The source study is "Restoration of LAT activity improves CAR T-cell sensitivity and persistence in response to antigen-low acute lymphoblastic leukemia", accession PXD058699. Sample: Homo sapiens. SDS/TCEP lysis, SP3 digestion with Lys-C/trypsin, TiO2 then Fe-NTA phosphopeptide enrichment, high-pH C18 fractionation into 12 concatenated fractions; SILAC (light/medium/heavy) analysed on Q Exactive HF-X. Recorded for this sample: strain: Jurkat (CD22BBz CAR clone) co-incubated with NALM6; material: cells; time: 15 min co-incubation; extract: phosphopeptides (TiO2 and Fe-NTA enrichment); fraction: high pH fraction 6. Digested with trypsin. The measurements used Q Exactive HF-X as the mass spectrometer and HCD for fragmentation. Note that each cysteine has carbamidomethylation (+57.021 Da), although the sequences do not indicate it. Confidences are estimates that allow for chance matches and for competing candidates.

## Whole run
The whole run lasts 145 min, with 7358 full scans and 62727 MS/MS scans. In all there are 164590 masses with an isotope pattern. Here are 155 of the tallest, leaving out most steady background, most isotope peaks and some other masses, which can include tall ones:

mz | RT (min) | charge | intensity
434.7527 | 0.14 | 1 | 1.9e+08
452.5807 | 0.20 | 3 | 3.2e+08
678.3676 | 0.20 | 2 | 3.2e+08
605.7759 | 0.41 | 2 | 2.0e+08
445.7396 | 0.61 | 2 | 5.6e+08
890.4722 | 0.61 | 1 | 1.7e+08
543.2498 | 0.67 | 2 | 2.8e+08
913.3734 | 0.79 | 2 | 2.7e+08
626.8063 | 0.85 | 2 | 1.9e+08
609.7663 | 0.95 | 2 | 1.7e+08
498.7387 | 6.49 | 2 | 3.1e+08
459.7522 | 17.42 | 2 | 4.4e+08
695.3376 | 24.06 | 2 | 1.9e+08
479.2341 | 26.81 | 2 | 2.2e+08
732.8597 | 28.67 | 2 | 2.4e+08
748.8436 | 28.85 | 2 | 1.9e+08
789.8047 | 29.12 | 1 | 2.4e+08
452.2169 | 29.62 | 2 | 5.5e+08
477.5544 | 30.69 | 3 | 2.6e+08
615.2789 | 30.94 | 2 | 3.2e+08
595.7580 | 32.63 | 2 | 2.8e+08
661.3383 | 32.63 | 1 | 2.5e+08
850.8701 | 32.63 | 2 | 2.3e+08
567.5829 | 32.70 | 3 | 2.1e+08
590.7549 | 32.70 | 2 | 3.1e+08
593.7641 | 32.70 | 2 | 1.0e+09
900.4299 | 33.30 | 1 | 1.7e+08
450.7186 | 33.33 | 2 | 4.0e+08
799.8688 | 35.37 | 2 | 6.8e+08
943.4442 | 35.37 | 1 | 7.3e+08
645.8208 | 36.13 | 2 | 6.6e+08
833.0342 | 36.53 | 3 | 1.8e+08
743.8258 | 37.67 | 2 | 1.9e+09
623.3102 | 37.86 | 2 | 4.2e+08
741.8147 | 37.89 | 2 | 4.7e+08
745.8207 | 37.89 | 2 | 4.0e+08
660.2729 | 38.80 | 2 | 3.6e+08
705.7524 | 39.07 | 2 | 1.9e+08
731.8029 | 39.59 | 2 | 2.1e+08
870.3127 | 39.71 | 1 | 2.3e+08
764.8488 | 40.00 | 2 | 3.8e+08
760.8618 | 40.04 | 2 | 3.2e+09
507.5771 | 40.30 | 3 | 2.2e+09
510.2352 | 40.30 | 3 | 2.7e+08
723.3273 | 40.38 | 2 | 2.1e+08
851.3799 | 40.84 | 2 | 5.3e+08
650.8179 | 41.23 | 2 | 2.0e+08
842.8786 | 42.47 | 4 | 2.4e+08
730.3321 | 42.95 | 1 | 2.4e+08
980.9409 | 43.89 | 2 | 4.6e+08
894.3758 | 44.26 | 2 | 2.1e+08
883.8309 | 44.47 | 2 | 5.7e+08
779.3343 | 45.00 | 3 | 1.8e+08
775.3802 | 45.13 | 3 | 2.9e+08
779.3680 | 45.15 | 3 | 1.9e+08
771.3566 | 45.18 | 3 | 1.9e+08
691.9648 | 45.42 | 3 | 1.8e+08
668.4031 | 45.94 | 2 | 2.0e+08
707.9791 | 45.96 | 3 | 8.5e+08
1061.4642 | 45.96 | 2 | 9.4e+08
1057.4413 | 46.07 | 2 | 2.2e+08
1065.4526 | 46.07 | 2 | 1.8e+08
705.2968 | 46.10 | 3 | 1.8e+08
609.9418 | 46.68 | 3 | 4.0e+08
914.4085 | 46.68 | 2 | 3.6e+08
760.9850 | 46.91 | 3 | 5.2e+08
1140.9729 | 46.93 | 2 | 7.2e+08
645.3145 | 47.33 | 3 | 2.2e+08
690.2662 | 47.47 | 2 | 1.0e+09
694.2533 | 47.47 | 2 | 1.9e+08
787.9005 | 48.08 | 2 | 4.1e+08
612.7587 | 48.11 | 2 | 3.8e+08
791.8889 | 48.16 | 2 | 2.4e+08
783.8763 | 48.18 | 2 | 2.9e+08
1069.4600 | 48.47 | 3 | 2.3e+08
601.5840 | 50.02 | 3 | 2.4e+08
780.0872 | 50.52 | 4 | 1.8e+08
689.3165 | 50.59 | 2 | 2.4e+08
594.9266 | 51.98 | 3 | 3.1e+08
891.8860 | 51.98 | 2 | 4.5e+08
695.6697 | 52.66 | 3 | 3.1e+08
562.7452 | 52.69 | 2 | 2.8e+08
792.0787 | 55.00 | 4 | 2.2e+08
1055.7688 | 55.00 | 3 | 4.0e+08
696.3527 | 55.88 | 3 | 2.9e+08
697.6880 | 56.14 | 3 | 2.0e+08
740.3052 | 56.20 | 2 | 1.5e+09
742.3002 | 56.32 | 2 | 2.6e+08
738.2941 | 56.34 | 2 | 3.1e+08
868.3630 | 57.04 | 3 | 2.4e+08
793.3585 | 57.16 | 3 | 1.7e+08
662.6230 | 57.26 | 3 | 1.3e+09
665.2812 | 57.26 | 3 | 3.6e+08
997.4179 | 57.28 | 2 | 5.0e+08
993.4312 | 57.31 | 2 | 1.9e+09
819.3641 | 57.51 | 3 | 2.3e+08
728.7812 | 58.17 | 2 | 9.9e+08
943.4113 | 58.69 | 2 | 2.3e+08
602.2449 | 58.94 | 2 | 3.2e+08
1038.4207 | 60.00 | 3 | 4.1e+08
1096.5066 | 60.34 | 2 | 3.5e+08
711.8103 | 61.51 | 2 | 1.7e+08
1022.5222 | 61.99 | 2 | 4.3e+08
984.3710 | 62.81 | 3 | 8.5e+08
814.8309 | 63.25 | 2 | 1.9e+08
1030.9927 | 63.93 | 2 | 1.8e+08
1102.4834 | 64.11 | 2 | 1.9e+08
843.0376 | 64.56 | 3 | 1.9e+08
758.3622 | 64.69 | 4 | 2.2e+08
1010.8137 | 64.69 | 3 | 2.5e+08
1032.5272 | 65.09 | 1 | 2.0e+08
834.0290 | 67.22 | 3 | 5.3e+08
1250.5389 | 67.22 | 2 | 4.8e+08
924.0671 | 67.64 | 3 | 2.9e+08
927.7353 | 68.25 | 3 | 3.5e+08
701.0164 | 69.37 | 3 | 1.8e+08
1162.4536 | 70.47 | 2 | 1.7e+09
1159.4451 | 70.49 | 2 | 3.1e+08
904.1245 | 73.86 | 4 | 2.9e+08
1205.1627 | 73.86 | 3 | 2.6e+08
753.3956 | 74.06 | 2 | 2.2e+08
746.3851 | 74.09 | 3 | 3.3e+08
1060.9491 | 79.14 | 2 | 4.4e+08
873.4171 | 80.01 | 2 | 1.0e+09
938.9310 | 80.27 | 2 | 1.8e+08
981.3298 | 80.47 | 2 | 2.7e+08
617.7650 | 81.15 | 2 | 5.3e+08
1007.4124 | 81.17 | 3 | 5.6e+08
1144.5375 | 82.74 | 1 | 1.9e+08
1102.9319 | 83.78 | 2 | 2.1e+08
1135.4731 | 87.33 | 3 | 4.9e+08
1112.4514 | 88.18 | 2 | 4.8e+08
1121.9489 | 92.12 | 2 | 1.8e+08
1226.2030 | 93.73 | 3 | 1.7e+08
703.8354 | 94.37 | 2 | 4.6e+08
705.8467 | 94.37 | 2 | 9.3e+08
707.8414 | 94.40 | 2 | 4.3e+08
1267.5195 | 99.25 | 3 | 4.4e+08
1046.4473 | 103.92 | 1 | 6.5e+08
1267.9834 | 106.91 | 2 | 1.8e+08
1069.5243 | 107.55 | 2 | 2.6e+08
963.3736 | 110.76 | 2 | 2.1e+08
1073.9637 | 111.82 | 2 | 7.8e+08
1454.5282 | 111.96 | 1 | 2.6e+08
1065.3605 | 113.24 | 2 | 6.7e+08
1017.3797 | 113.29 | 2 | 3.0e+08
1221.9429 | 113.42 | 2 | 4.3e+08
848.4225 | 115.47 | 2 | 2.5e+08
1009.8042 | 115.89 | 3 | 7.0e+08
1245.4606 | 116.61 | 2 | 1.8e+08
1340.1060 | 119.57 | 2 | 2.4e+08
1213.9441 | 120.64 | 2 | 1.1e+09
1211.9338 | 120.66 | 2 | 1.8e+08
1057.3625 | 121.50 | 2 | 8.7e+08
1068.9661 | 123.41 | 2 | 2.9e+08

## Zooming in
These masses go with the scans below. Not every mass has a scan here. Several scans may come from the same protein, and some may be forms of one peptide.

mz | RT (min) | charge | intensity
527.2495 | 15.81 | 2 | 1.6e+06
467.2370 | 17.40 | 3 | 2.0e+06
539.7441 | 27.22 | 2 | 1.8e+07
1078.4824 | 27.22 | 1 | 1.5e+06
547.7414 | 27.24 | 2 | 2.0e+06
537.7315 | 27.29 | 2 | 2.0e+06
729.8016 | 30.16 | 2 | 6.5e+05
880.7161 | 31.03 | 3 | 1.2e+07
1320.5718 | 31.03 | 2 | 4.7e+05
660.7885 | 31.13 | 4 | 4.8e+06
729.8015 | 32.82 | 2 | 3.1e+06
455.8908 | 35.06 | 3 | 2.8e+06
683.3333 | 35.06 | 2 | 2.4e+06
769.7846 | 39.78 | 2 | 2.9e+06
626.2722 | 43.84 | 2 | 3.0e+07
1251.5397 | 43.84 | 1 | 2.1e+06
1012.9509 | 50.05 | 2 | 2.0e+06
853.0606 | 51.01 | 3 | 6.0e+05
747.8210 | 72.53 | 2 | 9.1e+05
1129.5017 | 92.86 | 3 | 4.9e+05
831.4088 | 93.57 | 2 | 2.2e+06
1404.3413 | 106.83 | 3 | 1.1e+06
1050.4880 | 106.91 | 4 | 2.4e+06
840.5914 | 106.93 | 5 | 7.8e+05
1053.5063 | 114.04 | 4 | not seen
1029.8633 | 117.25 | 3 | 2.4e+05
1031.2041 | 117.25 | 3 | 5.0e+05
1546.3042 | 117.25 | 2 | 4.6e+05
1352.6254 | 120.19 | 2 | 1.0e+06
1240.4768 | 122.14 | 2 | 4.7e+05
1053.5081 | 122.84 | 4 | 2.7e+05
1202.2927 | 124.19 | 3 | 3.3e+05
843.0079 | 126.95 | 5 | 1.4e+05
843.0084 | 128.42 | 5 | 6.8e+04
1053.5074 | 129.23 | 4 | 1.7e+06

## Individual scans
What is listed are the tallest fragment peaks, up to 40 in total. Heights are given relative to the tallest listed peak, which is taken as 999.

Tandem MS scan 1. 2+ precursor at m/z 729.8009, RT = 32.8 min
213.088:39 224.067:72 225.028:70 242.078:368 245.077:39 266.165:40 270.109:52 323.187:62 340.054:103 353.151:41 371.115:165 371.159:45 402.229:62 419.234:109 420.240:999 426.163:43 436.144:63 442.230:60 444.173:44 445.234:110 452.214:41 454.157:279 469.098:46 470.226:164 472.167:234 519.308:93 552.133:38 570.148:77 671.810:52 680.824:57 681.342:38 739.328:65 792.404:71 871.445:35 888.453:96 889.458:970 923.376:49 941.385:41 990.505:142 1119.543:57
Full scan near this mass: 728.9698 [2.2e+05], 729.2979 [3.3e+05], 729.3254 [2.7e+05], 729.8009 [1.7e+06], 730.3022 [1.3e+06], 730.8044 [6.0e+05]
Fragment assignments: 225.028 (b2), 242.078 (b3-H3PO4), 245.077 (int. DE), 266.165 (y2), 270.109 (int. PGD), 323.187 (y3), 340.054 (b3), 371.159 (int. PGSE), 402.229 (y4-H2O), 420.240 (y4), 445.234 (y9 2+), 469.098 (b4), 470.226 (int. PGSEV), 472.167 (b5-H3PO4), 519.308 (y5), 552.133 (b5-H2O), 570.148 (b5), 792.404 (y8), 871.445 (y9-H2O), 889.458 (y9), 941.385 (b10-H3PO4), 990.505 (y10), 1119.543 (y11)
Best hit: S[Phospho]GDETPGSEVPGDK[Label:2H(4)]
Certainty: very high
Alternative assignments: none close

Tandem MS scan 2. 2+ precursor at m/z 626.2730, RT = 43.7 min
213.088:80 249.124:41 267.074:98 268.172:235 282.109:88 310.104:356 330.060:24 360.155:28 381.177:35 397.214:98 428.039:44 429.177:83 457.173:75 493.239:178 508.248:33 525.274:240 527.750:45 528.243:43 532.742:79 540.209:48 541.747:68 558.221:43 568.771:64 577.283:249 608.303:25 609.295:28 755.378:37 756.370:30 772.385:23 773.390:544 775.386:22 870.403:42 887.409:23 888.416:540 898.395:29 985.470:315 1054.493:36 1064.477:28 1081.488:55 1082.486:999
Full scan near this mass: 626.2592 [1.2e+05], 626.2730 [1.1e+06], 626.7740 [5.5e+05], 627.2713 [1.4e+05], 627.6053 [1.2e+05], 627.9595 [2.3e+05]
Fragment assignments: 213.088 (int. PD), 249.124 (int. FT), 267.074 (b2), 268.172 (y2), 360.155 (int. PDF), 381.177 (b4-H3PO4), 397.214 (y3), 493.239 (y8 2+), 508.248 (y4-NH3), 525.274 (y4), 527.750 (y9-H3PO4 2+), 528.243 (b5-H3PO4), 577.283 (precursor-H3PO4 2+), 609.295 (y5-NH3), 755.378 (y6-H2O), 756.370 (y6-NH3), 773.390 (y6), 870.403 (y7-H2O), 888.416 (y7), 985.470 (y8), 1054.493 (y9-H3PO4)
Best hit: VS[Phospho]PDFTQESR[Label:13C(6)]
Certainty: very high
Alternative assignments: none close

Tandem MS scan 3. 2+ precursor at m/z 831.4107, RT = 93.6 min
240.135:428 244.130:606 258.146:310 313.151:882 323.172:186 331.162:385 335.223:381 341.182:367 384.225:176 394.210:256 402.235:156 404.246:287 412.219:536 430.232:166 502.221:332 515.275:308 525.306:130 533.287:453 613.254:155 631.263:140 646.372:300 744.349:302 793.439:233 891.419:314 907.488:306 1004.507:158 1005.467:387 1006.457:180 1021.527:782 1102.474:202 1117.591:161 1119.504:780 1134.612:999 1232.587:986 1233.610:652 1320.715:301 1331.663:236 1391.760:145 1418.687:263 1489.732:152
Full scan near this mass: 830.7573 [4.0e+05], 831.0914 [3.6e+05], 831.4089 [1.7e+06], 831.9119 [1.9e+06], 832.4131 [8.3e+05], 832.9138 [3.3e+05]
Fragment assignments: 240.135 (int. ASV-H2O), 244.130 (b3), 258.146 (int. ASV), 313.151 (b4-H2O), 331.162 (b4), 335.223 (y3), 402.235 (a5), 404.246 (y4-H3PO4), 412.219 (b5-H2O), 430.232 (b5), 502.221 (y4), 525.306 (b6-H2O), 533.287 (y5-H3PO4), 613.254 (y5-H2O), 631.263 (y5), 646.372 (y6-H3PO4), 744.349 (y6), 793.439 (y7-H3PO4), 891.419 (y7), 907.488 (y8-H3PO4), 1005.467 (y8), 1021.527 (y9-H3PO4), 1102.474 (y9-NH3), 1119.504 (y9), 1134.612 (y10-H3PO4), 1232.587 (y10), 1320.715 (y12-H3PO4), 1331.663 (y11), 1391.760 (y13-H3PO4), 1418.687 (y12), 1489.732 (y13)
Best hit: TAASVLNNFIES[Phospho]PSK[Label:2H(4)]
Certainty: high
Alternative assignments: TAASVLNNFIESPS[Phospho]K[Label:2H(4)] (very low)
Too few site-determining ions to place the modification firmly.

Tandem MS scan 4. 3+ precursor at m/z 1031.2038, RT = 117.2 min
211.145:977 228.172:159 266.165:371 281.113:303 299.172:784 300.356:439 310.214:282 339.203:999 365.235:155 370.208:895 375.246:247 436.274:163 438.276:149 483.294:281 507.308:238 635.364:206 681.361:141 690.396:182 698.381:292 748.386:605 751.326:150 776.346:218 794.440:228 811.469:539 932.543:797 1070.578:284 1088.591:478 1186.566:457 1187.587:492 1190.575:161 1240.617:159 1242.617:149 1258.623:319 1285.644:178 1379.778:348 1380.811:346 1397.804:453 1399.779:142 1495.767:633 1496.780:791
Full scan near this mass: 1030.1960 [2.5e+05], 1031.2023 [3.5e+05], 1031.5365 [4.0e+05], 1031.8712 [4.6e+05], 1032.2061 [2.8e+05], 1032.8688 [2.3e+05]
Fragment assignments: 211.145 (int. PL), 266.165 (y2), 299.172 (b3), 310.214 (int. PLV), 339.203 (int. PLQ), 365.235 (y3), 370.208 (b4), 436.274 (y4), 483.294 (b5), 507.308 (y5), 635.364 (y6), 681.361 (b7-NH3), 698.381 (b7), 748.386 (y14 2+), 794.440 (b8-NH3), 811.469 (b8), 932.543 (y9), 1088.591 (y11-H3PO4), 1186.566 (y11), 1187.587 (b12), 1240.617 (b13-H2O), 1258.623 (b13), 1285.644 (y12), 1397.804 (y14-H3PO4), 1495.767 (y14), 1496.780 (y14 M+1)
Best hit: NAIAITNISSSDAPLQPLVSS[Phospho]PSLQAAVDK[Label:2H(4)]
Certainty: high
Alternative assignments: NAIAITNISSSDAPLQPLVS[Phospho]SPSLQAAVDK[Label:2H(4)] (very low)
Too few site-determining ions to place the modification firmly.

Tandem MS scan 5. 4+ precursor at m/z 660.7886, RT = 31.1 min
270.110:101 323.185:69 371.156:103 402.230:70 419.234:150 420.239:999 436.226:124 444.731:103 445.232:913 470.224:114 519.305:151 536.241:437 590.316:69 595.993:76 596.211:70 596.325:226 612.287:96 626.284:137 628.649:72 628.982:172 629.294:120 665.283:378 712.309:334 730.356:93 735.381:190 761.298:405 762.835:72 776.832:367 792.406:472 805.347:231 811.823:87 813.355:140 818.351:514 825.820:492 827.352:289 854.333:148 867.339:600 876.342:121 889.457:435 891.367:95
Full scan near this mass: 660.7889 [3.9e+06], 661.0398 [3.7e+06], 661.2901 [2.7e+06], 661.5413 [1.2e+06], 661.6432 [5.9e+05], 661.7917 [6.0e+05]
Relative to scan 1, the neutral mass is about 1181.54 Da heavier. Shared peaks include scan 1's y3, y4, y5, y8, y9 and y9 2+.
Fragment assignments: 270.110 (int. PGD), 323.185 (y3), 371.156 (int. PGSE), 402.230 (y4-H2O), 420.239 (y4), 436.226 (y9-H2O 2+), 445.232 (y9 2+), 470.224 (int. PGSEV), 519.305 (y5), 536.241 (b4), 626.284 (b10-H3PO4 2+), 665.283 (b5), 712.309 (b12-H3PO4 2+), 735.381 (y7), 761.298 (b12 2+), 776.832 (b13-H3PO4 2+), 792.406 (y8), 825.820 (b13 2+), 827.352 (b14-H3PO4 2+), 867.339 (b14-H2O 2+), 876.342 (b14 2+), 889.457 (y9)
Best hit: R[Label:13C(6)]EEDEPEER[Label:13C(6)]S[Phospho]GDETPGSEVPGDK[Label:2H(4)]
Certainty: very high
Alternative assignments: none close

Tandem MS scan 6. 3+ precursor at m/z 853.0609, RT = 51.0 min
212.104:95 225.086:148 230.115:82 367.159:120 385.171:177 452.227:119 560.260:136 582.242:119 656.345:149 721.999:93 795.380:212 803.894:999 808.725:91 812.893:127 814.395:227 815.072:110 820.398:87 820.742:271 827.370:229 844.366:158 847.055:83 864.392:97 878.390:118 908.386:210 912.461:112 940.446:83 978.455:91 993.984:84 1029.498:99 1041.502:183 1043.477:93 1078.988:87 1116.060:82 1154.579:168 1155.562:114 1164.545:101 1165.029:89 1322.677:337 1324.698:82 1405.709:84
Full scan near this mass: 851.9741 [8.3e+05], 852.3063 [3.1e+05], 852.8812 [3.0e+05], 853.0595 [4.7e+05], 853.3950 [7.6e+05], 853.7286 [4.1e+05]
Fragment assignments: 212.104 (b2-H2O), 230.115 (b2), 385.171 (b4-NH3), 656.345 (y6), 820.398 (precursor-H3PO4 3+), 847.055 (precursor-H2O 3+), 864.392 (y15 2+), 878.390 (b16-H2O 2+), 912.461 (y8), 978.455 (y17 2+), 993.984 (y18-H3PO4 2+), 1029.498 (y19-H3PO4 2+), 1041.502 (y9), 1043.477 (b19-H2O 2+), 1154.579 (y10), 1164.545 (y21 2+), 1322.677 (y12), 1405.709 (y13-H3PO4)
Best hit: QTTAAELDSHT[Phospho]PALEQQTTSSEK[Label:2H(4)]
Certainty: moderate
Alternative assignments: QTTAAELDS[Phospho]HTPALEQQTTSSEK[Label:2H(4)] (very low)
Too few site-determining ions to place the modification firmly.

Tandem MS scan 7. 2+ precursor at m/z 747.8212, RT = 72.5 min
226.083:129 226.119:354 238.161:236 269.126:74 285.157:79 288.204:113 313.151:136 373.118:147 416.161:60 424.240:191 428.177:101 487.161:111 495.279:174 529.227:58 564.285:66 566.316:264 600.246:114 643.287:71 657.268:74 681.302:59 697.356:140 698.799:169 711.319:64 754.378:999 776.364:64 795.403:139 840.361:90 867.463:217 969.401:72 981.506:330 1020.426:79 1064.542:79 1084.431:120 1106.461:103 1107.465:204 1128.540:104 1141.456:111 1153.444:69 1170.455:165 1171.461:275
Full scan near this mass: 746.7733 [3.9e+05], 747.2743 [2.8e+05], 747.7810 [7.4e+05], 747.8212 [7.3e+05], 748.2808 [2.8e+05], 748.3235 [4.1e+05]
Fragment assignments: 238.161 (y2), 269.126 (b3-H3PO4), 285.157 (int. NLG), 416.161 (b4-H3PO4), 424.240 (y3), 495.279 (y4), 566.316 (y5), 643.287 (b6-H3PO4), 697.356 (y6), 754.378 (y7), 867.463 (y8), 981.506 (y9), 1064.542 (y10-CH4SO), 1128.540 (y10)
Best hit: AS[Phospho]QM[Oxidation]NLGMAAWGR[Label:13C(6)]
Certainty: very high
Alternative assignments: none close

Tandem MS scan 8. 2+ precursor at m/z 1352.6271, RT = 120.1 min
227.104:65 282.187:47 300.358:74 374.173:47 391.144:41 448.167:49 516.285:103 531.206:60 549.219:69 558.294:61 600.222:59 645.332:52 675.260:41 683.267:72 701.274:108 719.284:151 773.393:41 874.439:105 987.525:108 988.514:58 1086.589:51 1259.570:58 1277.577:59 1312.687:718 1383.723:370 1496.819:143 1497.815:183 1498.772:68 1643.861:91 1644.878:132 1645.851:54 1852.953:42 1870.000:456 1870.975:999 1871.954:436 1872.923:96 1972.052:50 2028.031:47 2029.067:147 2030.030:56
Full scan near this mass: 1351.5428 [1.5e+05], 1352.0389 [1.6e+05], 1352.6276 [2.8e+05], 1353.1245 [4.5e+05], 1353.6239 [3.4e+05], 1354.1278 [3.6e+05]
Fragment assignments: 227.104 (int. PE), 282.187 (y2), 374.173 (int. PEF), 516.285 (y4), 558.294 (int. PEFLA), 645.332 (y5), 773.393 (y6), 874.439 (y7), 987.525 (y8), 1086.589 (y9), 1312.687 (y11), 1383.723 (y12), 1496.819 (y13), 1497.815 (y13 M+1), 1643.861 (y14), 1644.878 (y14 M+1), 1852.953 (y16-NH3), 1870.000 (y16), 2028.031 (y18)
Best hit: T[Phospho]STFCGTPEFLAPEVLTQEAYTR[Label:13C(6)]
Certainty: low
Alternative assignments: TS[Phospho]TFCGTPEFLAPEVLTQEAYTR[Label:13C(6)] (very low); TST[Phospho]FCGTPEFLAPEVLTQEAYTR[Label:13C(6)] (very low)
Too few site-determining ions to place the modification firmly.

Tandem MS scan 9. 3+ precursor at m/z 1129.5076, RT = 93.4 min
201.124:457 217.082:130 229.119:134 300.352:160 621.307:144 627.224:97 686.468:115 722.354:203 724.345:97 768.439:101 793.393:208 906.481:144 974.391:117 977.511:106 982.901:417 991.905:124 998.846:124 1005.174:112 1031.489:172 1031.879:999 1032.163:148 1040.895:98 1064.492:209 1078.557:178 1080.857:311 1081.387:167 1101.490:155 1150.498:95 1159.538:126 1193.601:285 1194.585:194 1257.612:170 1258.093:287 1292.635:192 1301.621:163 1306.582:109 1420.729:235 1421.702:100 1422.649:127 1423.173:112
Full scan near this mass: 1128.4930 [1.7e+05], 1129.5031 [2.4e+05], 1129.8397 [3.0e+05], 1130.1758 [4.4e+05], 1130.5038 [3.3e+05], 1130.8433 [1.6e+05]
Fragment assignments: 201.124 (a2), 217.082 (int. SE), 229.119 (b2), 621.307 (y5), 722.354 (y6), 793.393 (y7), 906.481 (y8), 977.511 (y9), 1078.557 (y10), 1150.498 (y20-NH3 2+), 1159.538 (y21-H3PO4 2+), 1193.601 (y11), 1257.612 (y23-H3PO4 2+), 1258.093 (y22 2+), 1292.635 (y12), 1306.582 (y23 2+), 1420.729 (y13), 1422.649 (y27-H3PO4 2+)
Best hit: DISEGGESPVVQS[Phospho]DEEEVQVDTALATSHTDR[Label:13C(6)]
Certainty: moderate
Alternative assignments: DISEGGES[Phospho]PVVQSDEEEVQVDTALATSHTDR[Label:13C(6)] (very low)
Too few site-determining ions to place the modification firmly.

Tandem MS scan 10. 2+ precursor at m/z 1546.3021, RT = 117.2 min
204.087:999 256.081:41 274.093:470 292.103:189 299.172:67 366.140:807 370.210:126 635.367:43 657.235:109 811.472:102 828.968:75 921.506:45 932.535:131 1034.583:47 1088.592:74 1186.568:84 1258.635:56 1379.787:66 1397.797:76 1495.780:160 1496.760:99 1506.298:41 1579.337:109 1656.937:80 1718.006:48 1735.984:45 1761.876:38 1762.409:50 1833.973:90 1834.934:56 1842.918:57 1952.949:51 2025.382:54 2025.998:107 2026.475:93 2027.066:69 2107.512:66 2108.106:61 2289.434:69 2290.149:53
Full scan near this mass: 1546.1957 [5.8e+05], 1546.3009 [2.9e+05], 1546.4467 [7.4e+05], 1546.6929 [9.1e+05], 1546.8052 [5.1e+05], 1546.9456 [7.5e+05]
Same neutral mass as scan 4, at another charge and at about the same time. Recurring here: that scan's b3, b4, b8, b13, y6, y9, y11 and y14.
Fragment assignments: 299.172 (b3), 370.210 (b4), 635.367 (y6), 811.472 (b8), 932.535 (y9), 1088.592 (y11-H3PO4), 1186.568 (y11), 1258.635 (b13), 1397.797 (y14-H3PO4), 1495.780 (y14), 1735.984 (y17-H3PO4), 1833.973 (y17)
Best hit: NAIAITNISSSDAPLQPLVSS[Phospho]PSLQAAVDK[Label:2H(4)]
Certainty: moderate
Alternative assignments: NAIAITNISSSDAPLQPLVS[Phospho]SPSLQAAVDK[Label:2H(4)] (very low)
Too few site-determining ions to place the modification firmly.

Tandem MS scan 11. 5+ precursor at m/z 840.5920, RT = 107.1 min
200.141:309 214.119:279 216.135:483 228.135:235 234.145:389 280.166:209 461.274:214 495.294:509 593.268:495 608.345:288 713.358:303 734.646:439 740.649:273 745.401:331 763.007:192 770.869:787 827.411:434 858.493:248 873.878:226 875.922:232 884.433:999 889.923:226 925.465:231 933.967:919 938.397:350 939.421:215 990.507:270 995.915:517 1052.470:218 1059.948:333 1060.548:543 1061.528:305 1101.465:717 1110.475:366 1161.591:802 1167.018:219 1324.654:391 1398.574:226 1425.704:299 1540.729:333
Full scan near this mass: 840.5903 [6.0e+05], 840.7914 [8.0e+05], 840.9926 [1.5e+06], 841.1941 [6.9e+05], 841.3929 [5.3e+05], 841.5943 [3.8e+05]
Fragment assignments: 200.141 (int. AK), 214.119 (int. VN), 216.135 (b2), 228.135 (int. NL), 234.145 (y2), 461.274 (y4), 495.294 (b5-H3PO4), 593.268 (b5), 608.345 (y5), 713.358 (y12 2+), 740.649 (b19 3+), 745.401 (y6), 770.869 (y13 2+), 827.411 (y14 2+), 858.493 (y7), 873.878 (b15 2+), 875.922 (y15-NH3 2+), 884.433 (y15 2+), 925.465 (y16-NH3 2+), 933.967 (y16 2+), 938.397 (b16 2+), 990.507 (y17 2+), 995.915 (b17 2+), 1059.948 (b18 2+), 1060.548 (y9), 1101.465 (b19-H2O 2+), 1110.475 (b19 2+), 1161.591 (y10), 1167.018 (b20 2+), 1324.654 (y11), 1425.704 (y12), 1540.729 (y13)
Best hit: SKS[Phospho]PLPPEEEAKDEEEDQTLVNLDTYTSDLHFQVSK
Certainty: high
Alternative assignments: none close

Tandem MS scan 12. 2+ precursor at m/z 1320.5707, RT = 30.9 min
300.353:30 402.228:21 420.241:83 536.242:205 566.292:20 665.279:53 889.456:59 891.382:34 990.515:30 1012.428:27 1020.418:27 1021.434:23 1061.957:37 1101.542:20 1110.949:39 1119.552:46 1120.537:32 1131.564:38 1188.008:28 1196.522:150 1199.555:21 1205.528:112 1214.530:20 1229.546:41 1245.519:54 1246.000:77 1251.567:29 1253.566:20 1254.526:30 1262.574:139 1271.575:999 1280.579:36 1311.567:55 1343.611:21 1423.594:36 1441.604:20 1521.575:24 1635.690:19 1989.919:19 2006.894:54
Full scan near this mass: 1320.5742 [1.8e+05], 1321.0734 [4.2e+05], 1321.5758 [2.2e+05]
The same neutral mass as scan 5, at another charge and at about the same time. The peaks in common include that scan's b4, b5, y4 and y9.
Fragment assignments: 402.228 (y4-H2O), 420.241 (y4), 536.242 (b4), 665.279 (b5), 889.456 (y9), 891.382 (b7), 990.515 (y10), 1012.428 (b18-H3PO4 2+), 1020.418 (b8), 1061.957 (b19-H3PO4 2+), 1101.542 (y11-H2O), 1110.949 (b19 2+), 1119.552 (y11), 1188.008 (b21 2+), 1196.522 (b22-H3PO4 2+), 1245.519 (b22 2+), 1251.567 (b10-H3PO4), 1271.575 (precursor-H3PO4 2+), 1311.567 (precursor-H2O 2+), 1423.594 (b12-H3PO4), 1521.575 (b12), 2006.894 (y19-H3PO4)
Best hit: R[Label:13C(6)]EEDEPEER[Label:13C(6)]S[Phospho]GDETPGSEVPGDK[Label:2H(4)]
Certainty: very high
Alternative assignments: none close

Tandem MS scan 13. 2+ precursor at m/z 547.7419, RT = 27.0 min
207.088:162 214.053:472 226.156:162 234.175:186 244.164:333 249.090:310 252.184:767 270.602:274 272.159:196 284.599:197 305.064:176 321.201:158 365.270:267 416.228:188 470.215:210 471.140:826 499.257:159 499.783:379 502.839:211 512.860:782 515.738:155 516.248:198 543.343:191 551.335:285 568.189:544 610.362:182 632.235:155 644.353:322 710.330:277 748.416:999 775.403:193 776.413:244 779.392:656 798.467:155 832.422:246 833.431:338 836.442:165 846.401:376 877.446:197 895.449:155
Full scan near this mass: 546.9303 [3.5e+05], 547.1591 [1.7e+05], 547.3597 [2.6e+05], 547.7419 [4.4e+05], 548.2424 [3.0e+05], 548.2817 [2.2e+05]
Fragment assignments: 234.175 (y2-H2O), 249.090 (b2), 252.184 (y2), 365.270 (y3), 515.738 (precursor-CH4SO 2+), 551.335 (y5), 632.235 (b6-H3PO4), 748.416 (y7-H3PO4), 846.401 (y7), 895.449 (y8-H3PO4)
Best hit: TM[Oxidation]S[Phospho]QGEITK[Label:2H(4)]
Certainty: very high
Alternative assignments: none close

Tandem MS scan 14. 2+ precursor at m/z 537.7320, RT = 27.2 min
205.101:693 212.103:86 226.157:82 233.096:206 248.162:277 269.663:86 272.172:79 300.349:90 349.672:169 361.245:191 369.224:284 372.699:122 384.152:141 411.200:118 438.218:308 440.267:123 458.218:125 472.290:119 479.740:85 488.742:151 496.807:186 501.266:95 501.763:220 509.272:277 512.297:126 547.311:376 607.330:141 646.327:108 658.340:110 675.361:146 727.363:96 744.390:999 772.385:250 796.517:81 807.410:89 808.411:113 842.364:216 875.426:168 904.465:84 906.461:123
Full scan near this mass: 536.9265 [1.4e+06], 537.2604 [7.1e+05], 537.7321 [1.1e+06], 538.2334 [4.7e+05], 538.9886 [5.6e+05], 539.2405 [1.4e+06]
Fragment assignments: 205.101 (a2), 233.096 (b2), 248.162 (y2), 361.245 (y3), 372.699 (y7-H3PO4 2+), 438.218 (y8-H3PO4 2+), 488.742 (precursor-H3PO4 2+), 547.311 (y5), 658.340 (y6-NH3), 675.361 (y6), 744.390 (y7-H3PO4), 842.364 (y7), 875.426 (y8-H3PO4)
Best hit: TMS[Phospho]QGEITK
Certainty: very high
Alternative assignments: none close

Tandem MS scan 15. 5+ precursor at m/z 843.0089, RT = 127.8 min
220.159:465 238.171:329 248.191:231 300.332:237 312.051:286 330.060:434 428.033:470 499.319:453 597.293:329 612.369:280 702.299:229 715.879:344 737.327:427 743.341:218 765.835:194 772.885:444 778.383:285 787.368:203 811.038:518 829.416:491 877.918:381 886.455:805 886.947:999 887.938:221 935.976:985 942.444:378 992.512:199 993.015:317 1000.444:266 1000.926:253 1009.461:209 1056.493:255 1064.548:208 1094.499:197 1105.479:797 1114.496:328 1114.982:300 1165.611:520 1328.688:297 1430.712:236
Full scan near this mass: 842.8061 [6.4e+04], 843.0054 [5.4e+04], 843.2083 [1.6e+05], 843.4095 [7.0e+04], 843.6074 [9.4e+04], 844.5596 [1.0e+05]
Fragment assignments: 220.159 (b2), 238.171 (y2), 499.319 (b5-H3PO4), 597.293 (b5), 612.369 (y5), 743.341 (b19 3+), 772.885 (y13 2+), 829.416 (y14 2+), 877.918 (b15 2+), 886.455 (y15 2+), 935.976 (y16 2+), 992.512 (y17 2+), 993.015 (y17 2+ M+1), 1064.548 (y9), 1105.479 (b19-H2O 2+), 1114.496 (b19 2+), 1165.611 (y10), 1328.688 (y11)
Best hit: SK[Label:2H(4)]S[Phospho]PLPPEEEAK[Label:2H(4)]DEEEDQTLVNLDTYTSDLHFQVSK[Label:2H(4)]
Certainty: moderate
Alternative assignments: S[Phospho]K[Label:2H(4)]SPLPPEEEAK[Label:2H(4)]DEEEDQTLVNLDTYTSDLHFQVSK[Label:2H(4)] (very low)
Too few site-determining ions to place the modification firmly.

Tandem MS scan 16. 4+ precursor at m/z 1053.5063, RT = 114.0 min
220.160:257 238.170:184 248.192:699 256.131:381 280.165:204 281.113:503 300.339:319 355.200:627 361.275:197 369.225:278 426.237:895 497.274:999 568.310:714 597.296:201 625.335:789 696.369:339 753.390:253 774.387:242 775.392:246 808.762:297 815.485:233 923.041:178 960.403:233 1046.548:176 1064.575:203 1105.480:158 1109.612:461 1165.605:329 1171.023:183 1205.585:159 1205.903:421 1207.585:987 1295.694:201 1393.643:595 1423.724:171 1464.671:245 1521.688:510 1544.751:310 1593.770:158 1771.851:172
Fragment assignments: 220.160 (b2), 238.170 (y2), 597.296 (b5), 774.387 (b7-NH3), 1046.548 (y9-H2O), 1064.575 (y9), 1105.480 (b19-H2O 2+), 1165.605 (y10), 1171.023 (b20 2+), 1205.585 (y31 3+), 1544.751 (y13), 1771.851 (y15)
Best hit: SK[Label:2H(4)]S[Phospho]PLPPEEEAK[Label:2H(4)]DEEEDQTLVNLDTYTSDLHFQVSK[Label:2H(4)]
Certainty: low
Alternative assignments: S[Phospho]K[Label:2H(4)]SPLPPEEEAK[Label:2H(4)]DEEEDQTLVNLDTYTSDLHFQVSK[Label:2H(4)] (very low)
Too few site-determining ions to place the modification firmly.

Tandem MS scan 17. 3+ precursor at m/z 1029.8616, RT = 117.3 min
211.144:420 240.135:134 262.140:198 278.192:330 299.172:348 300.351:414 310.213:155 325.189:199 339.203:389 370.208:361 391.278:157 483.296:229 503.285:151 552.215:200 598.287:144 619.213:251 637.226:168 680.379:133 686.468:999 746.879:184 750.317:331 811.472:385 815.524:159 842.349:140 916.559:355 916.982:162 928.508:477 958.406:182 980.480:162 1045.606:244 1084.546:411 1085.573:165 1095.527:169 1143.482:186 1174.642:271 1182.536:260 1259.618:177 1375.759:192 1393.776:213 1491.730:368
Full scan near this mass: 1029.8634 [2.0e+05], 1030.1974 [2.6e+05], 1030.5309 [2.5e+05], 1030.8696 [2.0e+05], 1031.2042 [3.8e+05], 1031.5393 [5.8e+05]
Compared with scan 4, this peptide measures about 4.03 Da lighter. Shared peaks include scan 4's b3, b4, b5 and b8. Moved by the same mass: that scan's y2 to 262.140, y5 to 503.285, y9 to 928.508, y11 to 1182.536, y14 to 1491.730.
Fragment assignments: 262.140 (y2), 299.172 (b3), 310.213 (int. PLV), 339.203 (int. PLQ), 370.208 (b4), 483.296 (b5), 503.285 (y5), 680.379 (b7-H2O), 811.472 (b8), 928.508 (y9), 1084.546 (y11-H3PO4), 1095.527 (y10), 1182.536 (y11), 1393.776 (y14-H3PO4), 1491.730 (y14)
Best hit: NAIAITNISSSDAPLQPLVSS[Phospho]PSLQAAVDK
Certainty: moderate
Alternative assignments: NAIAITNISSSDAPLQPLVS[Phospho]SPSLQAAVDK (very low)
Too few site-determining ions to place the modification firmly.

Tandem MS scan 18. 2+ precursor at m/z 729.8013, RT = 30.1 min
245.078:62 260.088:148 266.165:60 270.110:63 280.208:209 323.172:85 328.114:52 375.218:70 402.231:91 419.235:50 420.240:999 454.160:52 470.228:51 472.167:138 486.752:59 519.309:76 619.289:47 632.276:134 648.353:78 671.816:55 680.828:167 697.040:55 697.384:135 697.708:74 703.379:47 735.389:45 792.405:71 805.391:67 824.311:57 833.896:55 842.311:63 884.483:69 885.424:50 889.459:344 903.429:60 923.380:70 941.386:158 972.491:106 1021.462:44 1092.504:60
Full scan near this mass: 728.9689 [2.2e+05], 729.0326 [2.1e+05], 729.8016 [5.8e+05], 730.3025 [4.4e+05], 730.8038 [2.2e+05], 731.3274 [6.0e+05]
Same precursor as scan 1, but 3 min earlier. A modification may sit on another residue here, which would move the fragments between the two sites. The peaks in common include that scan's y2, y4, y5, y8 and y9.
Fragment assignments: 245.078 (int. DE), 260.088 (b3), 266.165 (y2), 270.110 (int. PGD), 402.231 (y4-H2O), 420.240 (y4), 470.228 (int. PGSEV), 472.167 (b5-H3PO4), 486.752 (y10-H3PO4 2+), 519.309 (y5), 648.353 (y6), 735.389 (y7), 792.405 (y8), 842.311 (b9-H3PO4), 889.459 (y9), 941.386 (b10-H3PO4), 972.491 (y10-H3PO4)
Best hit: SGDET[Phospho]PGSEVPGDK[Label:2H(4)]
Certainty: very high
Alternative assignments: none close

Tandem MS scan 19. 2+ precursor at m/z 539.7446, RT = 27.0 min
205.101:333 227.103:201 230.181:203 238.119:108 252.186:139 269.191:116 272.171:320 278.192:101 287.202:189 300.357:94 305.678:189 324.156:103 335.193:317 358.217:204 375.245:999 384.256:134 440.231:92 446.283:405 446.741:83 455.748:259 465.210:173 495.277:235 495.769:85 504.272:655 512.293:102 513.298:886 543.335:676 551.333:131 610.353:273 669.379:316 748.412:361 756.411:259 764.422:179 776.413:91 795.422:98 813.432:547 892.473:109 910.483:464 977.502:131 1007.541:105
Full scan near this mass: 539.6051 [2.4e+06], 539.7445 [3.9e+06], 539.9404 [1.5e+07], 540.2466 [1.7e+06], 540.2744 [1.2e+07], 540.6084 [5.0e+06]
Fragment assignments: 205.101 (a2), 252.186 (y2), 440.231 (y8-H3PO4 2+), 551.333 (y5), 748.412 (y7-H3PO4)
Best hit: TMS[Phospho]QGEITK[Label:2H(4)]
Certainty: high
Alternative assignments: none close

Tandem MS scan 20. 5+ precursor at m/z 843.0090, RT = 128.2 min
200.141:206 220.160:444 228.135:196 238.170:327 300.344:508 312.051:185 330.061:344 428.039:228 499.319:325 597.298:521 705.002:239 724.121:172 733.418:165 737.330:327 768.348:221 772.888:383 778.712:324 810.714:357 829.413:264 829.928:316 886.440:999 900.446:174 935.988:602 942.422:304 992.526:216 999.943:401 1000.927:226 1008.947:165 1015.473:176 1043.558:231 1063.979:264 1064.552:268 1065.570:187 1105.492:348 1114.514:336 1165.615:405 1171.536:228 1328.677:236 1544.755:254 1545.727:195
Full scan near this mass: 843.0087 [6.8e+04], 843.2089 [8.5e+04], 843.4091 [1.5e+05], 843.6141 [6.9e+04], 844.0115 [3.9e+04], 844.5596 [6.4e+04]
Fragment assignments: 200.141 (int. NL-CO), 220.160 (b2), 228.135 (int. NL), 238.170 (y2), 499.319 (b5-H3PO4), 597.298 (b5), 772.888 (y13 2+), 829.413 (y14 2+), 886.440 (y15 2+), 935.988 (y16 2+), 942.422 (b16 2+), 992.526 (y17 2+), 999.943 (b17 2+), 1063.979 (b18 2+), 1064.552 (y9), 1105.492 (b19-H2O 2+), 1165.615 (y10), 1328.677 (y11), 1544.755 (y13)
Best hit: SK[Label:2H(4)]S[Phospho]PLPPEEEAK[Label:2H(4)]DEEEDQTLVNLDTYTSDLHFQVSK[Label:2H(4)]
Certainty: moderate
Alternative assignments: S[Phospho]K[Label:2H(4)]SPLPPEEEAK[Label:2H(4)]DEEEDQTLVNLDTYTSDLHFQVSK[Label:2H(4)] (very low)
Too few site-determining ions to place the modification firmly.

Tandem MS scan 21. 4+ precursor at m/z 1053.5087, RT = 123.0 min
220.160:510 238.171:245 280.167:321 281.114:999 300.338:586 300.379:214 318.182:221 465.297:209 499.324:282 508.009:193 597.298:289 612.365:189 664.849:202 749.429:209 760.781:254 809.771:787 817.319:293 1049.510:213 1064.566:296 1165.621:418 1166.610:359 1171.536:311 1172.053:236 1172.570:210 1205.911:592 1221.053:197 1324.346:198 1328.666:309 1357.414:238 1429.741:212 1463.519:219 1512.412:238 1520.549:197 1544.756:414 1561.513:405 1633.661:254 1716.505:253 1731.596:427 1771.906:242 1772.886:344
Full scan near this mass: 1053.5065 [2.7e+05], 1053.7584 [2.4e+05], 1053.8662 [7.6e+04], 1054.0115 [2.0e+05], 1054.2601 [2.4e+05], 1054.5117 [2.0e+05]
Fragment assignments: 220.160 (b2), 238.171 (y2), 465.297 (y4), 499.324 (b5-H3PO4), 597.298 (b5), 612.365 (y5), 664.849 (y11 2+), 749.429 (y6), 1064.566 (y9), 1165.621 (y10), 1328.666 (y11), 1429.741 (y12), 1544.756 (y13), 1771.906 (y15)
Best hit: SK[Label:2H(4)]S[Phospho]PLPPEEEAK[Label:2H(4)]DEEEDQTLVNLDTYTSDLHFQVSK[Label:2H(4)]
Certainty: moderate
Alternative assignments: S[Phospho]K[Label:2H(4)]SPLPPEEEAK[Label:2H(4)]DEEEDQTLVNLDTYTSDLHFQVSK[Label:2H(4)] (very low)
Too few site-determining ions to place the modification firmly.

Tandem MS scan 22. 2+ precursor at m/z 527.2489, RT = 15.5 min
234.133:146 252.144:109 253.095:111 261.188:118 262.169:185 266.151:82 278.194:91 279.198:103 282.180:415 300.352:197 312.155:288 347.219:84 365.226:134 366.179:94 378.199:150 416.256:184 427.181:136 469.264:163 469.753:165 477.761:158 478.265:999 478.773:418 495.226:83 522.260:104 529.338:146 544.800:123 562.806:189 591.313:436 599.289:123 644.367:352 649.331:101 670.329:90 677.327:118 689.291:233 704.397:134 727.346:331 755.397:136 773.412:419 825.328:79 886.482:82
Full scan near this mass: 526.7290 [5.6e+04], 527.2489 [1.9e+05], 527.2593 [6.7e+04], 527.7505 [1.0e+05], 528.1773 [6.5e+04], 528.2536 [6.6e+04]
Fragment assignments: 253.095 (a2), 261.188 (y2-H2O), 262.169 (y2-NH3), 279.198 (y2), 312.155 (b3-H3PO4), 366.179 (int. DLH), 378.199 (y6-H2O 2+), 416.256 (y3), 427.181 (b4-H3PO4), 478.265 (precursor-H3PO4 2+), 529.338 (y4), 644.367 (y5), 677.327 (b6-H3PO4), 755.397 (y6-H2O), 773.412 (y6), 886.482 (y7)
Best hit: S[Phospho]LEDLHQK[Label:2H(4)]
Certainty: very high
Alternative assignments: none close

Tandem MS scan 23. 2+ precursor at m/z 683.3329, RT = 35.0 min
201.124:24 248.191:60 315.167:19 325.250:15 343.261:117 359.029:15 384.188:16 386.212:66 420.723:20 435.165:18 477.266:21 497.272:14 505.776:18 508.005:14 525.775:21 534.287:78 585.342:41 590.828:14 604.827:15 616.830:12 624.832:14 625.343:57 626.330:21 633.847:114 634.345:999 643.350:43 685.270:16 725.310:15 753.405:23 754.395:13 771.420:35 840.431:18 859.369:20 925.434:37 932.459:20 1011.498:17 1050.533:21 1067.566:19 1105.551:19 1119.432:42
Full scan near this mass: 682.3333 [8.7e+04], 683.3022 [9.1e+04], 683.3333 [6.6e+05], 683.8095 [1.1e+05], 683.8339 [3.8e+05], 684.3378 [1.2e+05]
Fragment assignments: 201.124 (b2), 315.167 (b4), 325.250 (y2-H2O), 343.261 (y2), 386.212 (y6 2+), 420.723 (y7-H3PO4 2+), 435.165 (int. GIS[Phospho]P), 477.266 (y8-H3PO4 2+), 497.272 (b6-H3PO4), 505.776 (y9-H3PO4 2+), 534.287 (y10-H3PO4 2+), 590.828 (y11-H3PO4 2+), 634.345 (precursor-H3PO4 2+), 753.405 (y6-H2O), 754.395 (y6-NH3), 771.420 (y6), 840.431 (y7-H3PO4), 925.434 (b10-H3PO4), 1067.566 (y10-H3PO4)
Best hit: SLGGIS[Phospho]PSEDR[Label:13C(6)]R[Label:13C(6)]
Certainty: very high
Alternative assignments: none close

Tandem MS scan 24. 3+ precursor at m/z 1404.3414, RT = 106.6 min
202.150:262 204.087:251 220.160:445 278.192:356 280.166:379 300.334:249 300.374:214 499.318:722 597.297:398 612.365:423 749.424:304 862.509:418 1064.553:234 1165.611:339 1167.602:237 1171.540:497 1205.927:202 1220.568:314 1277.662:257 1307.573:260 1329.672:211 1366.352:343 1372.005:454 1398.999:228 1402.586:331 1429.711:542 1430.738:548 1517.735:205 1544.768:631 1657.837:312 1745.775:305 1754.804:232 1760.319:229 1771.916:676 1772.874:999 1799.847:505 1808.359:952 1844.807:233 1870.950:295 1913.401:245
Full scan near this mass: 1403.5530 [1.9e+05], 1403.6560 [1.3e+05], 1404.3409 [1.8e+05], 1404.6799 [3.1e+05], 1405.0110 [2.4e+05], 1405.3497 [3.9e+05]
Fragment assignments: 202.150 (b2-H2O), 220.160 (b2), 499.318 (b5-H3PO4), 597.297 (b5), 612.365 (y5), 749.424 (y6), 862.509 (y7), 1064.553 (y9), 1165.611 (y10), 1220.568 (b21 2+), 1429.711 (y12), 1544.768 (y13), 1657.837 (y14), 1754.804 (b15), 1870.950 (y16)
Best hit: SK[Label:2H(4)]S[Phospho]PLPPEEEAK[Label:2H(4)]DEEEDQTLVNLDTYTSDLHFQVSK[Label:2H(4)]
Certainty: moderate
Alternative assignments: S[Phospho]K[Label:2H(4)]SPLPPEEEAK[Label:2H(4)]DEEEDQTLVNLDTYTSDLHFQVSK[Label:2H(4)] (very low)
Too few site-determining ions to place the modification firmly.

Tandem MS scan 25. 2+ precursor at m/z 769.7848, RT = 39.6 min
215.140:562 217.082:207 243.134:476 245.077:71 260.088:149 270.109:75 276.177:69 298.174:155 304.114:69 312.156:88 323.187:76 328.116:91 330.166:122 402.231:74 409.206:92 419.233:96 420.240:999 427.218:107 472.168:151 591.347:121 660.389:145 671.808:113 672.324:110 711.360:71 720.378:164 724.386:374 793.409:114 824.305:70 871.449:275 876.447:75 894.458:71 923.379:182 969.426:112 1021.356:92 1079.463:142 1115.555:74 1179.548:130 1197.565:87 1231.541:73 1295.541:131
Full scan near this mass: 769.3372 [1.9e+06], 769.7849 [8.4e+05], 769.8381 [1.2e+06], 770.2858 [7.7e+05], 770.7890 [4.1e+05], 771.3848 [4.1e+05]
Against scan 18, this peptide measures about 79.97 Da heavier. Shared peaks include that scan's b3 and y4. Moved by the same mass: scan 18's y9 to 969.426.
Fragment assignments: 260.088 (b3), 270.109 (int. PGD), 323.187 (y3), 402.231 (y4-H2O), 420.240 (y4), 472.168 (b5-H3PO4), 871.449 (y9-H3PO4), 969.426 (y9), 1021.356 (b10-H3PO4)
Best hit: SGDET[Phospho]PGS[Phospho]EVPGDK[Label:2H(4)]
Certainty: high
Alternative assignments: none close

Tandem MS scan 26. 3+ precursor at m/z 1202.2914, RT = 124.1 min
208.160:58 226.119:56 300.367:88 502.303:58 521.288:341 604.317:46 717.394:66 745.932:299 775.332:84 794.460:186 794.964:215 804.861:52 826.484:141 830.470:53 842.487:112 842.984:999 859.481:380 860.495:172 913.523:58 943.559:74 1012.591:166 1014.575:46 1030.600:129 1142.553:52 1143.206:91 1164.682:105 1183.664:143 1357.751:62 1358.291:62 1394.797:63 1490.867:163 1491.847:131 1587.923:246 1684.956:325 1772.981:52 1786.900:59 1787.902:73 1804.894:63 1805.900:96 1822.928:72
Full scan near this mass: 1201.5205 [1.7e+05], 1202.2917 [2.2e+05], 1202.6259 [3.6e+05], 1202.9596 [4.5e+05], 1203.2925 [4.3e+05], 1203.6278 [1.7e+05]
Fragment assignments: 208.160 (y2), 226.119 (int. PQ), 502.303 (int. PPPPL), 521.288 (y5), 745.932 (y14 2+), 794.460 (y15 2+), 794.964 (y15 2+ M+1), 842.984 (y16 2+), 859.481 (y8), 1183.664 (y11), 1490.867 (y14), 1587.923 (y15), 1684.956 (y16), 1822.928 (b18-H3PO4)
Best hit: DSFS[Phospho]ATTTPPPPSQLLLSPPPPLPQVPQLPSEGK[Label:2H(4)]
Certainty: very low
Alternative assignments: DSFSATTT[Phospho]PPPPSQLLLSPPPPLPQVPQLPSEGK[Label:2H(4)] (very low); DS[Phospho]FSATTTPPPPSQLLLSPPPPLPQVPQLPSEGK[Label:2H(4)] (very low); DSFSATT[Phospho]TPPPPSQLLLSPPPPLPQVPQLPSEGK[Label:2H(4)] (very low)
Too few site-determining ions to place the modification firmly.

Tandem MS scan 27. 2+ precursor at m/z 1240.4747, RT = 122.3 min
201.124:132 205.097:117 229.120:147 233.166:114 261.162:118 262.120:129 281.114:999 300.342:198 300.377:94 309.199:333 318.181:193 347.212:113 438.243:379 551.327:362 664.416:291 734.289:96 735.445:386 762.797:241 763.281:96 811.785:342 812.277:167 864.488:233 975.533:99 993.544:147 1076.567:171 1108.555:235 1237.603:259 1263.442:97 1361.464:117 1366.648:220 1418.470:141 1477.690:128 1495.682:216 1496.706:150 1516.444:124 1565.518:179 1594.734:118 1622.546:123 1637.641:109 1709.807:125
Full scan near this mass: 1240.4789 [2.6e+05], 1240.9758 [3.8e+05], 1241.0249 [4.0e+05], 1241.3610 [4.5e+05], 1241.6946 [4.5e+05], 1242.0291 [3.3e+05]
Fragment assignments: none made
Best hit: unknown

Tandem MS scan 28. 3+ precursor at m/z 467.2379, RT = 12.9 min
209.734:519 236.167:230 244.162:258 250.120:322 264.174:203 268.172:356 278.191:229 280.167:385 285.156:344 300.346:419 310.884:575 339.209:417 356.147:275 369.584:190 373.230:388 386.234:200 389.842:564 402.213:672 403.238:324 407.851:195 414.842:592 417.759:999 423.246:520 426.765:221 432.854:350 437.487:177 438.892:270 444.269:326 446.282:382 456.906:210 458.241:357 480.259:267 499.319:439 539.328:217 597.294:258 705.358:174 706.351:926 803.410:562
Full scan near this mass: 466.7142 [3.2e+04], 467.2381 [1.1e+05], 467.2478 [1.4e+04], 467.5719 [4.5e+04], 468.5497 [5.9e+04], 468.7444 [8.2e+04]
Fragment assignments: 356.147 (int. PEE), 386.234 (b4-H3PO4), 402.213 (y7 2+), 480.259 (y4), 499.319 (b5-H3PO4), 597.294 (b5), 706.351 (y6), 803.410 (y7)
Best hit: SK[Label:2H(4)]S[Phospho]PLPPEEEAK[Label:2H(4)]
Certainty: low
Alternative assignments: S[Phospho]K[Label:2H(4)]SPLPPEEEAK[Label:2H(4)] (very low)
Too few site-determining ions to place the modification firmly.

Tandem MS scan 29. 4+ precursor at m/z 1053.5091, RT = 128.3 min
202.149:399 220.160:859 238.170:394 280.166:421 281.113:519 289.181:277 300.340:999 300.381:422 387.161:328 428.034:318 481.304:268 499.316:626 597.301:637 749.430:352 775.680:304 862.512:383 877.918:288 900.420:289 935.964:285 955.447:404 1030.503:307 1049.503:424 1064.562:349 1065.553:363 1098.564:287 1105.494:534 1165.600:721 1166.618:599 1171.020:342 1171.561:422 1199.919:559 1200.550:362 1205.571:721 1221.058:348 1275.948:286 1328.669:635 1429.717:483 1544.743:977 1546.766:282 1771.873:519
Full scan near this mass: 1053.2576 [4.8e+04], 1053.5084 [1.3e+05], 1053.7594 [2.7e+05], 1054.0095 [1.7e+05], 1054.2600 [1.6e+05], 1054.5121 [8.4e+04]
Fragment assignments: 202.149 (b2-H2O), 220.160 (b2), 238.170 (y2), 289.181 (b3-H3PO4), 387.161 (b3), 499.316 (b5-H3PO4), 597.301 (b5), 749.430 (y6), 862.512 (y7), 877.918 (b15 2+), 935.964 (y16 2+), 1049.503 (b9), 1064.562 (y9), 1098.564 (y19-NH3 2+), 1105.494 (b19-H2O 2+), 1165.600 (y10), 1171.020 (b20 2+), 1171.561 (b21-H3PO4 2+), 1200.550 (b31 3+), 1205.571 (y31 3+), 1328.669 (y11), 1429.717 (y12), 1544.743 (y13), 1771.873 (y15)
Best hit: SK[Label:2H(4)]S[Phospho]PLPPEEEAK[Label:2H(4)]DEEEDQTLVNLDTYTSDLHFQVSK[Label:2H(4)]
Certainty: low
Alternative assignments: S[Phospho]K[Label:2H(4)]SPLPPEEEAK[Label:2H(4)]DEEEDQTLVNLDTYTSDLHFQVSK[Label:2H(4)] (very low)
Too few site-determining ions to place the modification firmly.

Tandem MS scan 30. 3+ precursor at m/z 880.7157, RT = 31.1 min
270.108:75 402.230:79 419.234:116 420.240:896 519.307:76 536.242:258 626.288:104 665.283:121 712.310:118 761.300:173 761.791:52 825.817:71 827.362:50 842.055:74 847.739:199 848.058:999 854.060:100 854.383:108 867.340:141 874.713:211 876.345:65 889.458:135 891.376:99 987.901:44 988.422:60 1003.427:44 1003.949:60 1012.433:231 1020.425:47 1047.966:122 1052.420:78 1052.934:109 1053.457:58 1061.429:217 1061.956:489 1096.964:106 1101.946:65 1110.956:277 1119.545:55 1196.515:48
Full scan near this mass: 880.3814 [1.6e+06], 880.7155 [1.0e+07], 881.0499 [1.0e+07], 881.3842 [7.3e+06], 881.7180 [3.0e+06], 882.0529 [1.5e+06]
The same neutral mass as scan 5, at another charge and at about the same time. Recurring here: scan 5's b4, b5, b12 2+, b13 2+, b14 2+, y4, y5 and y9.
Fragment assignments: 270.108 (int. PGD), 402.230 (y4-H2O), 420.240 (y4), 519.307 (y5), 536.242 (b4), 626.288 (b10-H3PO4 2+), 665.283 (b5), 712.310 (b12-H3PO4 2+), 761.300 (b12 2+), 825.817 (b13 2+), 827.362 (b14-H3PO4 2+), 848.058 (precursor-H3PO4 3+), 867.340 (b14-H2O 2+), 874.713 (precursor-H2O 3+), 876.345 (b14 2+), 889.458 (y9), 891.376 (b7), 987.901 (b17-H2O 2+), 988.422 (y18 2+), 1003.949 (y19-H3PO4 2+), 1012.433 (b18-H3PO4 2+), 1020.425 (b8), 1052.420 (b18-H2O 2+), 1061.429 (b18 2+), 1061.956 (b19-H3PO4 2+), 1101.946 (b19-H2O 2+), 1110.956 (b19 2+), 1119.545 (y11), 1196.515 (b22-H3PO4 2+)
Best hit: R[Label:13C(6)]EEDEPEER[Label:13C(6)]S[Phospho]GDETPGSEVPGDK[Label:2H(4)]
Certainty: very high
Alternative assignments: none close

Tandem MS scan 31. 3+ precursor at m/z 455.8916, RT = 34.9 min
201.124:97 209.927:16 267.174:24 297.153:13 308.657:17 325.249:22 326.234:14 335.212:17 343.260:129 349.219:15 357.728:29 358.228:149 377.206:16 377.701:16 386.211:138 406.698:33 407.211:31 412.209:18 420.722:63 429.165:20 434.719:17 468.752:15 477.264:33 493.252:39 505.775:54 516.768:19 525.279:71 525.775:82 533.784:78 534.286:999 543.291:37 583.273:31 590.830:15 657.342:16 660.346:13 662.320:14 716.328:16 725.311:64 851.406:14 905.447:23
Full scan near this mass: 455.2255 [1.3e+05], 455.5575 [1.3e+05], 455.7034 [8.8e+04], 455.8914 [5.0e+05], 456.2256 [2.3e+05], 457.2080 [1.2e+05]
Same neutral mass as scan 23, in a different charge state and at about the same time. The peaks in common include that scan's b2, y2 and y6 2+.
Fragment assignments: 201.124 (b2), 297.153 (b4-H2O), 325.249 (y2-H2O), 326.234 (y2-NH3), 343.260 (y2), 377.206 (y6-H2O 2+), 377.701 (y6-NH3 2+), 386.211 (y6 2+), 420.722 (y7-H3PO4 2+), 429.165 (int. PSED), 477.264 (y8-H3PO4 2+), 505.775 (y9-H3PO4 2+), 534.286 (y10-H3PO4 2+), 583.273 (y10 2+), 590.830 (y11-H3PO4 2+), 657.342 (y5-NH3)
Best hit: SLGGIS[Phospho]PSEDR[Label:13C(6)]R[Label:13C(6)]
Certainty: very high
Alternative assignments: none close

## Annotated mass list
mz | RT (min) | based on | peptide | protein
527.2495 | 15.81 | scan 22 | S[Phospho]LEDLHQK[Label:2H(4)] | MYO9A
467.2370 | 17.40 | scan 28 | SK[Label:2H(4)]S[Phospho]PLPPEEEAK[Label:2H(4)] (uncertain) | HNRNPUL2, if the peptide is right
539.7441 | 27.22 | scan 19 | TMS[Phospho]QGEITK[Label:2H(4)] | MYO9A
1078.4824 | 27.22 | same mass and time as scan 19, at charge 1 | TMS[Phospho]QGEITK[Label:2H(4)] | MYO9A
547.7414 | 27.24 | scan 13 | TM[Oxidation]S[Phospho]QGEITK[Label:2H(4)] | MYO9A
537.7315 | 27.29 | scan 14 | TMS[Phospho]QGEITK | MYO9A
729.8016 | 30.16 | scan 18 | SGDET[Phospho]PGSEVPGDK[Label:2H(4)] | HNRNPUL2
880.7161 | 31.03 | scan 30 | R[Label:13C(6)]EEDEPEER[Label:13C(6)]S[Phospho]GDETPGSEVPGDK[Label:2H(4)] | HNRNPUL2
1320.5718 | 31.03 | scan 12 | R[Label:13C(6)]EEDEPEER[Label:13C(6)]S[Phospho]GDETPGSEVPGDK[Label:2H(4)] | HNRNPUL2
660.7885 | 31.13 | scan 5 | R[Label:13C(6)]EEDEPEER[Label:13C(6)]S[Phospho]GDETPGSEVPGDK[Label:2H(4)] | HNRNPUL2
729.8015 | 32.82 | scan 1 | S[Phospho]GDETPGSEVPGDK[Label:2H(4)] | HNRNPUL2
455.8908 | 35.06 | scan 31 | SLGGIS[Phospho]PSEDR[Label:13C(6)]R[Label:13C(6)] | MYO9A
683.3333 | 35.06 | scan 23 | SLGGIS[Phospho]PSEDR[Label:13C(6)]R[Label:13C(6)] | MYO9A
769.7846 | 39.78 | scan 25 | SGDET[Phospho]PGS[Phospho]EVPGDK[Label:2H(4)] | HNRNPUL2
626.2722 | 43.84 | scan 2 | VS[Phospho]PDFTQESR[Label:13C(6)] | TET2
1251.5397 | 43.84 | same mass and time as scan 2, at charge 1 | VS[Phospho]PDFTQESR[Label:13C(6)] | TET2
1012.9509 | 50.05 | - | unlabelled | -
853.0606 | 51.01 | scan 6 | QTTAAELDSHT[Phospho]PALEQQTTSSEK[Label:2H(4)] (site uncertain) | TET2
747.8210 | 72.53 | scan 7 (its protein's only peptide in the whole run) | AS[Phospho]QM[Oxidation]NLGMAAWGR[Label:13C(6)] | PKN3 (rests on one peptide)
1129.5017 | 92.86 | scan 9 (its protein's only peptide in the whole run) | DISEGGESPVVQS[Phospho]DEEEVQVDTALATSHTDR[Label:13C(6)] (site uncertain) | DTNBP1 (rests on one peptide)
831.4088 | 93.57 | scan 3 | TAASVLNNFIES[Phospho]PSK[Label:2H(4)] (site uncertain) | TET2
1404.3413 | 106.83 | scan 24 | SK[Label:2H(4)]S[Phospho]PLPPEEEAK[Label:2H(4)]DEEEDQTLVNLDTYTSDLHFQVSK[Label:2H(4)] (site uncertain) | HNRNPUL2
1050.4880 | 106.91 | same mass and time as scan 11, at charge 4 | SKS[Phospho]PLPPEEEAKDEEEDQTLVNLDTYTSDLHFQVSK | HNRNPUL2
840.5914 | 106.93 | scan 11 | SKS[Phospho]PLPPEEEAKDEEEDQTLVNLDTYTSDLHFQVSK | HNRNPUL2
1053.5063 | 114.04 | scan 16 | SK[Label:2H(4)]S[Phospho]PLPPEEEAK[Label:2H(4)]DEEEDQTLVNLDTYTSDLHFQVSK[Label:2H(4)] (only a guess) | HNRNPUL2, if the peptide is right
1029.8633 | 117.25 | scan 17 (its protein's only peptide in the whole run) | NAIAITNISSSDAPLQPLVSS[Phospho]PSLQAAVDK (site uncertain) | SMAP1 (rests on one peptide)
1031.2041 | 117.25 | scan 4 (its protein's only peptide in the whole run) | NAIAITNISSSDAPLQPLVSS[Phospho]PSLQAAVDK[Label:2H(4)] (site uncertain) | SMAP1 (rests on one peptide)
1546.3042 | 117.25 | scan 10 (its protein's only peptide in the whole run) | NAIAITNISSSDAPLQPLVSS[Phospho]PSLQAAVDK[Label:2H(4)] (site uncertain) | SMAP1 (rests on one peptide)
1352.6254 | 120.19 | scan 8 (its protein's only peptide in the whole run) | T[Phospho]STFCGTPEFLAPEVLTQEAYTR[Label:13C(6)] (site uncertain) | PKN3 (rests on one peptide)
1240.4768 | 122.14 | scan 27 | unlabelled | -
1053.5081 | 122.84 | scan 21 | SK[Label:2H(4)]S[Phospho]PLPPEEEAK[Label:2H(4)]DEEEDQTLVNLDTYTSDLHFQVSK[Label:2H(4)] (site uncertain) | HNRNPUL2
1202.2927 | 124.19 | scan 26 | DSFS[Phospho]ATTTPPPPSQLLLSPPPPLPQVPQLPSEGK[Label:2H(4)] (only a guess) | TET2, if the peptide is right
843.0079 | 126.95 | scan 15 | SK[Label:2H(4)]S[Phospho]PLPPEEEAK[Label:2H(4)]DEEEDQTLVNLDTYTSDLHFQVSK[Label:2H(4)] (site uncertain) | HNRNPUL2
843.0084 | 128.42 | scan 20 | SK[Label:2H(4)]S[Phospho]PLPPEEEAK[Label:2H(4)]DEEEDQTLVNLDTYTSDLHFQVSK[Label:2H(4)] (site uncertain) | HNRNPUL2
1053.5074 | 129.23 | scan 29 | SK[Label:2H(4)]S[Phospho]PLPPEEEAK[Label:2H(4)]DEEEDQTLVNLDTYTSDLHFQVSK[Label:2H(4)] (site uncertain) | HNRNPUL2

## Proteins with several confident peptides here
- Scans 1, 5, 11, 12, 15, 18, 20, 21, 24, 25, 29 and 30: 3 peptides of Heterogeneous nuclear ribonucleoprotein U-like protein 2 (HNRNPUL2, Q1KMD3). These scans cover residues 152-174 and 226-261 of its 747 residues. Scans 16 and 28 may belong here too.
- Scans 2, 3 and 6: 3 peptides of Methylcytosine dioxygenase TET2 (TET2, Q6N021). These scans cover residues 74-83, 1068-1090 and 1096-1110 of its 2002 residues. Scan 26 may belong here too.
- Scans 7 and 8: 2 peptides of Serine/threonine-protein kinase N3 (PKN3, Q6P5Z2). These scans cover residues 444-456 and 716-738 of its 889 residues.
- Scans 13, 14, 19, 22, 23 and 31: 3 peptides of Unconventional myosin-IXa (MYO9A, B2RTY4). These scans cover residues 1258-1265, 1294-1305 and 1731-1739 of its 2548 residues.